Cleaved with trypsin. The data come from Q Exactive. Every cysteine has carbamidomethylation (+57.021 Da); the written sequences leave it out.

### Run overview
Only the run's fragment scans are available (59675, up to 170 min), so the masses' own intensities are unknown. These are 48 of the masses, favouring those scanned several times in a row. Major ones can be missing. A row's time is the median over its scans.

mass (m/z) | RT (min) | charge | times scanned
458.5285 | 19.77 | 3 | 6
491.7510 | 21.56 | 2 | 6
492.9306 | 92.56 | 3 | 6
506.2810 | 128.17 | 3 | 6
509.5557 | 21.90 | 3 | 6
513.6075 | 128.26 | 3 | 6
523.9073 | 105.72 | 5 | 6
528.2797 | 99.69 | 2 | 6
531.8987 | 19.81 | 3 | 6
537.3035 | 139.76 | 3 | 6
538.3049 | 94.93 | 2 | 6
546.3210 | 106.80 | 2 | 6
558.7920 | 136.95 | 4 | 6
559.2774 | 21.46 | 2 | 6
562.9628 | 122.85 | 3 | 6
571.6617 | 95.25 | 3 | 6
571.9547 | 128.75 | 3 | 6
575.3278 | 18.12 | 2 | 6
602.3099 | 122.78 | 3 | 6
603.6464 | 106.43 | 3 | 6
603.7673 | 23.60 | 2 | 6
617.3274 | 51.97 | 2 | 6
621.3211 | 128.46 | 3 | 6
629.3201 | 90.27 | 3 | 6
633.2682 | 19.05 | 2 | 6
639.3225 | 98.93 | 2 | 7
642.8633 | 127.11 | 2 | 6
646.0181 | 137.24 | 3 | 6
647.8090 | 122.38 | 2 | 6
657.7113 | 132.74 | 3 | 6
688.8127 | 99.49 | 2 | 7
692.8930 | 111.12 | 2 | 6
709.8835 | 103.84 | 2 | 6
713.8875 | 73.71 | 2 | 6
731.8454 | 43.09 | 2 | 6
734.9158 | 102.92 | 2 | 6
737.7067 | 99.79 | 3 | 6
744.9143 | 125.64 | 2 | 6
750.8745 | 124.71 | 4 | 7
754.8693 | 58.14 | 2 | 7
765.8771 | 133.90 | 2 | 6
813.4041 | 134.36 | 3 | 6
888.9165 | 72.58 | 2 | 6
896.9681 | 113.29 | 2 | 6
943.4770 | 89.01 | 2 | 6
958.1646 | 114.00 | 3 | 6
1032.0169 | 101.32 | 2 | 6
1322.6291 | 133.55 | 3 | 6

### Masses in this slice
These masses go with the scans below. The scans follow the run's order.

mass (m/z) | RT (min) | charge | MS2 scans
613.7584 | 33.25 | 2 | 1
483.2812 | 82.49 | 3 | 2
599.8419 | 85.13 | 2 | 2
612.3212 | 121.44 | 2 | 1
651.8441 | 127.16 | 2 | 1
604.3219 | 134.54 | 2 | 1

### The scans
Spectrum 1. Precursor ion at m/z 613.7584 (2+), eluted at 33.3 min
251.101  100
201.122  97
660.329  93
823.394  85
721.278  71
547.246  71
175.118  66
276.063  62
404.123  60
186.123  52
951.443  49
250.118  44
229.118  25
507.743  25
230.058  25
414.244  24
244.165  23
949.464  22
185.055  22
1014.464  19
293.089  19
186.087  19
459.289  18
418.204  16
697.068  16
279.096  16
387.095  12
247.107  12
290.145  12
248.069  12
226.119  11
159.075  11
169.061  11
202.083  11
Possible identities:
#1 CDQYIEQDR [confident, 99%]
Marked peaks: 175.118: y(1) | 290.145: y(2) | 418.204: y(3) | 547.246: y(4) | 660.329: y(5) | 823.394: y(6) | 951.443: y(7) | 276.063: b(2) | 404.123: b(3) | 387.095: b(3)-NH3 | 248.069: a(2)

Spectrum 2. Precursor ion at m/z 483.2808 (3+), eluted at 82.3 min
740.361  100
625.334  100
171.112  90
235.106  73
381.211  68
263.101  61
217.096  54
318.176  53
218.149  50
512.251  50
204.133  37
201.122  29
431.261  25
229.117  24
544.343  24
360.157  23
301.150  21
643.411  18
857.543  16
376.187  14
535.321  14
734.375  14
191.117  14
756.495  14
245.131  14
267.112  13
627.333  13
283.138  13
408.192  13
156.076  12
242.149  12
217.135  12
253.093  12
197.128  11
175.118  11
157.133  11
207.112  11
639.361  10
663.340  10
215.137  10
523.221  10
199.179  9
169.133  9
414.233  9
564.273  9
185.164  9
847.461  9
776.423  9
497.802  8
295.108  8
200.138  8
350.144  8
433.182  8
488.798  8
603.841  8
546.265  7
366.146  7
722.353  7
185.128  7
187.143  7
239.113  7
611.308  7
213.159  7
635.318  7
Possible identities:
#1 GLAPDHTLVLINGK [confident, 99%]
Marked peaks: 204.133: y(2) | 318.176: y(3) | 431.261: y(4) | 544.343: y(5) | 643.411: y(6) | 756.495: y(7) | 857.543: y(8) | 497.802: y(9)++ | 603.841: y(11)++ | 639.361: y(12)++ | 171.112: b(2) | 242.149: b(3) | 301.150: y(3)-NH3 | 414.233: y(4)-NH3 | 488.798: y(9)-H2O++ | 350.144: int. PDH | 564.273: int. PDHTL | 663.340: int. PDHTLV

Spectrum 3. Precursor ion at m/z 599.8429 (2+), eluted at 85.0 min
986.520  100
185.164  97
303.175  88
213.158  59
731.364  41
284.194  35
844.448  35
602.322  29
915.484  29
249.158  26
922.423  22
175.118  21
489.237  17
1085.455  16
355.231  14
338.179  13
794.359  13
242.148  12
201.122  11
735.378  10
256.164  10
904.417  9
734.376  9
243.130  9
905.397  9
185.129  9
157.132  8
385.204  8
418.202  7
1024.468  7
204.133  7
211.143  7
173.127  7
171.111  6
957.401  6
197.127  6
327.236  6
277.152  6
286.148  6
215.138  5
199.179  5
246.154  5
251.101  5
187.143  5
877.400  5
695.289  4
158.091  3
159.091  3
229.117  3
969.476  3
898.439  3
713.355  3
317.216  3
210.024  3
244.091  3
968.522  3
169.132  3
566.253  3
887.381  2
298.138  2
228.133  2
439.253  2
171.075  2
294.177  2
Possible identities:
#1 IVAALELADQR [confident, 99%]
Marked peaks: 175.118: y(1) | 303.175: y(2) | 418.202: y(3) | 489.237: y(4) | 602.322: y(5) | 731.364: y(6) | 844.448: y(7) | 915.484: y(8) | 986.520: y(9) | 213.158: b(2) | 284.194: b(3) | 355.231: b(4) | 158.091: y(1)-NH3 | 286.148: y(2)-NH3 | 713.355: y(6)-H2O | 185.164: a(2) | 327.236: a(4) | 157.132: int. AL-CO | 171.111: int. VA | 185.129: int. AL | 215.138: int. LE-CO | 242.148: int. VAA | 243.130: int. LE | 244.091: int. DQ | 256.164: int. AAL | 385.204: int. AALE

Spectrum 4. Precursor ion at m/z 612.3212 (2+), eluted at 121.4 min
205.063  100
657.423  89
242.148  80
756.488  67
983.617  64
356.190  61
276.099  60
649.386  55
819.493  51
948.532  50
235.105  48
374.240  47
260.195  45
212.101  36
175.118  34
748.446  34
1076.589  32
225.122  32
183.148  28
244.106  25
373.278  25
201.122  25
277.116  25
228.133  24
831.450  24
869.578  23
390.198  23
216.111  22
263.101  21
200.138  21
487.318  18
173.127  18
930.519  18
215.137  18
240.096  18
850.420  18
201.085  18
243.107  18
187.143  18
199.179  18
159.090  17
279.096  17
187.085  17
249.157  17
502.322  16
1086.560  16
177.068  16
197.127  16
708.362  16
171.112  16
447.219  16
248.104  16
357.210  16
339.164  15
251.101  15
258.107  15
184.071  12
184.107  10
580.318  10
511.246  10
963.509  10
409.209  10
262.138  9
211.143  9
Possible identities:
#1 M(+15.99)GAEAVFELLK [confident, 99%]
Marked peaks: 260.195: y(2) | 373.278: y(3) | 502.322: y(4) | 649.386: y(5) | 819.493: y(7) | 948.532: y(8) | 1076.589: y(10) | 205.063: b(2) | 276.099: b(3) | 930.519: y(8)-H2O | 212.101: b(3)-CH4SO | 511.246: b(6)-CH4SO | 177.068: a(2) | 248.104: a(3) | 580.318: prec-CH4SO++ | 240.096: int. GAE-H2O | 258.107: int. GAE | 390.198: int. FEL | 447.219: int. EAVF

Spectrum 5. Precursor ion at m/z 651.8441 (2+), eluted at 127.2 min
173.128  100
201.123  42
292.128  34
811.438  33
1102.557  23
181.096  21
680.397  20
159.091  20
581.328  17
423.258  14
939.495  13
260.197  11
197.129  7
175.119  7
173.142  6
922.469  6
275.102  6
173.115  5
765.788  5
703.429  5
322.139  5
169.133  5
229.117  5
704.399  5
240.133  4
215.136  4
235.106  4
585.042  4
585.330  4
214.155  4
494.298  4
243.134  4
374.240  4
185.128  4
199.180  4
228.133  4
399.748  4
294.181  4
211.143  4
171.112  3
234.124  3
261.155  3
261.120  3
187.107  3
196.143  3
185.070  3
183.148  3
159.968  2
Possible identities:
#1 TVYQMVSAYLK [confident, 99%]
Marked peaks: 260.197: y(2) | 423.258: y(3) | 494.298: y(4) | 581.328: y(5) | 680.397: y(6) | 811.438: y(7) | 939.495: y(8) | 1102.557: y(9) | 201.123: b(2) | 922.469: y(8)-NH3 | 173.128: a(2) | 187.107: int. VS | 235.106: int. AY | 292.128: int. YQ | 322.139: int. SAY

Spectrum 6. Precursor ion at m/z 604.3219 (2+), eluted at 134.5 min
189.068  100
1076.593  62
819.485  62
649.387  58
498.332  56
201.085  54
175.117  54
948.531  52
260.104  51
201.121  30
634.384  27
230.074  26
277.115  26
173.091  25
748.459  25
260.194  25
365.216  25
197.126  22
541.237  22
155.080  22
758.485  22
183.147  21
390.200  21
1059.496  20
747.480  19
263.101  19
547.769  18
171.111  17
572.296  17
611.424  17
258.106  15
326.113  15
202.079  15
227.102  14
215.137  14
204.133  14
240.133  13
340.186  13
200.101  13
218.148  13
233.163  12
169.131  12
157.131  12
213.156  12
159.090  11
Relative to scan 4, this peptide measures about 16.00 Da lighter. Shared peaks include scan 4's y(2), y(5), y(7), y(8) and y(10). Moved by the same mass: that scan's b(2) to 189.068, b(3) to 260.104.
Possible identities:
#1 MGAEAVFELLK [confident, 99%]
Marked peaks: 260.194: y(2) | 649.387: y(5) | 748.459: y(6) | 819.485: y(7) | 948.531: y(8) | 1076.593: y(10) | 189.068: b(2) | 260.104: b(3) | 541.237: b(6)-H2O | 258.106: int. GAE | 390.200: int. FEL

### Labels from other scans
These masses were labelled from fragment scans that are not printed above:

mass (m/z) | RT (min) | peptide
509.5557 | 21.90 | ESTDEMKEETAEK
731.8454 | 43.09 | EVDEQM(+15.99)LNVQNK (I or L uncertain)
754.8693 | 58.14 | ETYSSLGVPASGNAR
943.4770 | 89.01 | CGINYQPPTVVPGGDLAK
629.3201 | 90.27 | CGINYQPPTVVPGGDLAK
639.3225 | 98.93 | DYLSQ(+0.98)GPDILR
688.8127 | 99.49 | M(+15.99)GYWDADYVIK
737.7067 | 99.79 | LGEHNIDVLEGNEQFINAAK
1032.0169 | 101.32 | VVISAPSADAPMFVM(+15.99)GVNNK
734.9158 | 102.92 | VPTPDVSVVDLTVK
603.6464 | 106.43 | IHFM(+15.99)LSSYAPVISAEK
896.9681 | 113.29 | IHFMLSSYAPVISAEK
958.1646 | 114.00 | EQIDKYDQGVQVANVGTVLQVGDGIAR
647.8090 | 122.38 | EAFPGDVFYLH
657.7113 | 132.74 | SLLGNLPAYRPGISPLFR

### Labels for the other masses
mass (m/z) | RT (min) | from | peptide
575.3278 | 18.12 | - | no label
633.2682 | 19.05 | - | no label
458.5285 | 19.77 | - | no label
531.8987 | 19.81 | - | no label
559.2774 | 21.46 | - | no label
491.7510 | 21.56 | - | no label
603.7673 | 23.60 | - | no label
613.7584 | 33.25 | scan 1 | CDQYIEQDR
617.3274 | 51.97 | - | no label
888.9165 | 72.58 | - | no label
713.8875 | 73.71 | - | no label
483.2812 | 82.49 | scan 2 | GLAPDHTLVLINGK
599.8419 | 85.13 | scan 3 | IVAALELADQR
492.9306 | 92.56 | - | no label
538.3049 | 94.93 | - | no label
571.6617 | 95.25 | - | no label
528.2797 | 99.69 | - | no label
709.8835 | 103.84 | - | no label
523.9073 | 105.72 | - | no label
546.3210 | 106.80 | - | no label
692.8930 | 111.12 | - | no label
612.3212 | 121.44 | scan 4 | M(+15.99)GAEAVFELLK
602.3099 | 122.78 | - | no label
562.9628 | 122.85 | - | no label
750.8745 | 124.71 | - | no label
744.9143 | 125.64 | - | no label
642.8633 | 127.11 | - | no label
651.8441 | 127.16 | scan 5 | TVYQMVSAYLK
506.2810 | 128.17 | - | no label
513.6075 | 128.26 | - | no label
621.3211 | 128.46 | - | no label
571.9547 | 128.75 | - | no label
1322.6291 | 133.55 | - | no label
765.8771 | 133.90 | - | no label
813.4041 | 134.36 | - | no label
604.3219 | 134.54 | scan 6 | MGAEAVFELLK
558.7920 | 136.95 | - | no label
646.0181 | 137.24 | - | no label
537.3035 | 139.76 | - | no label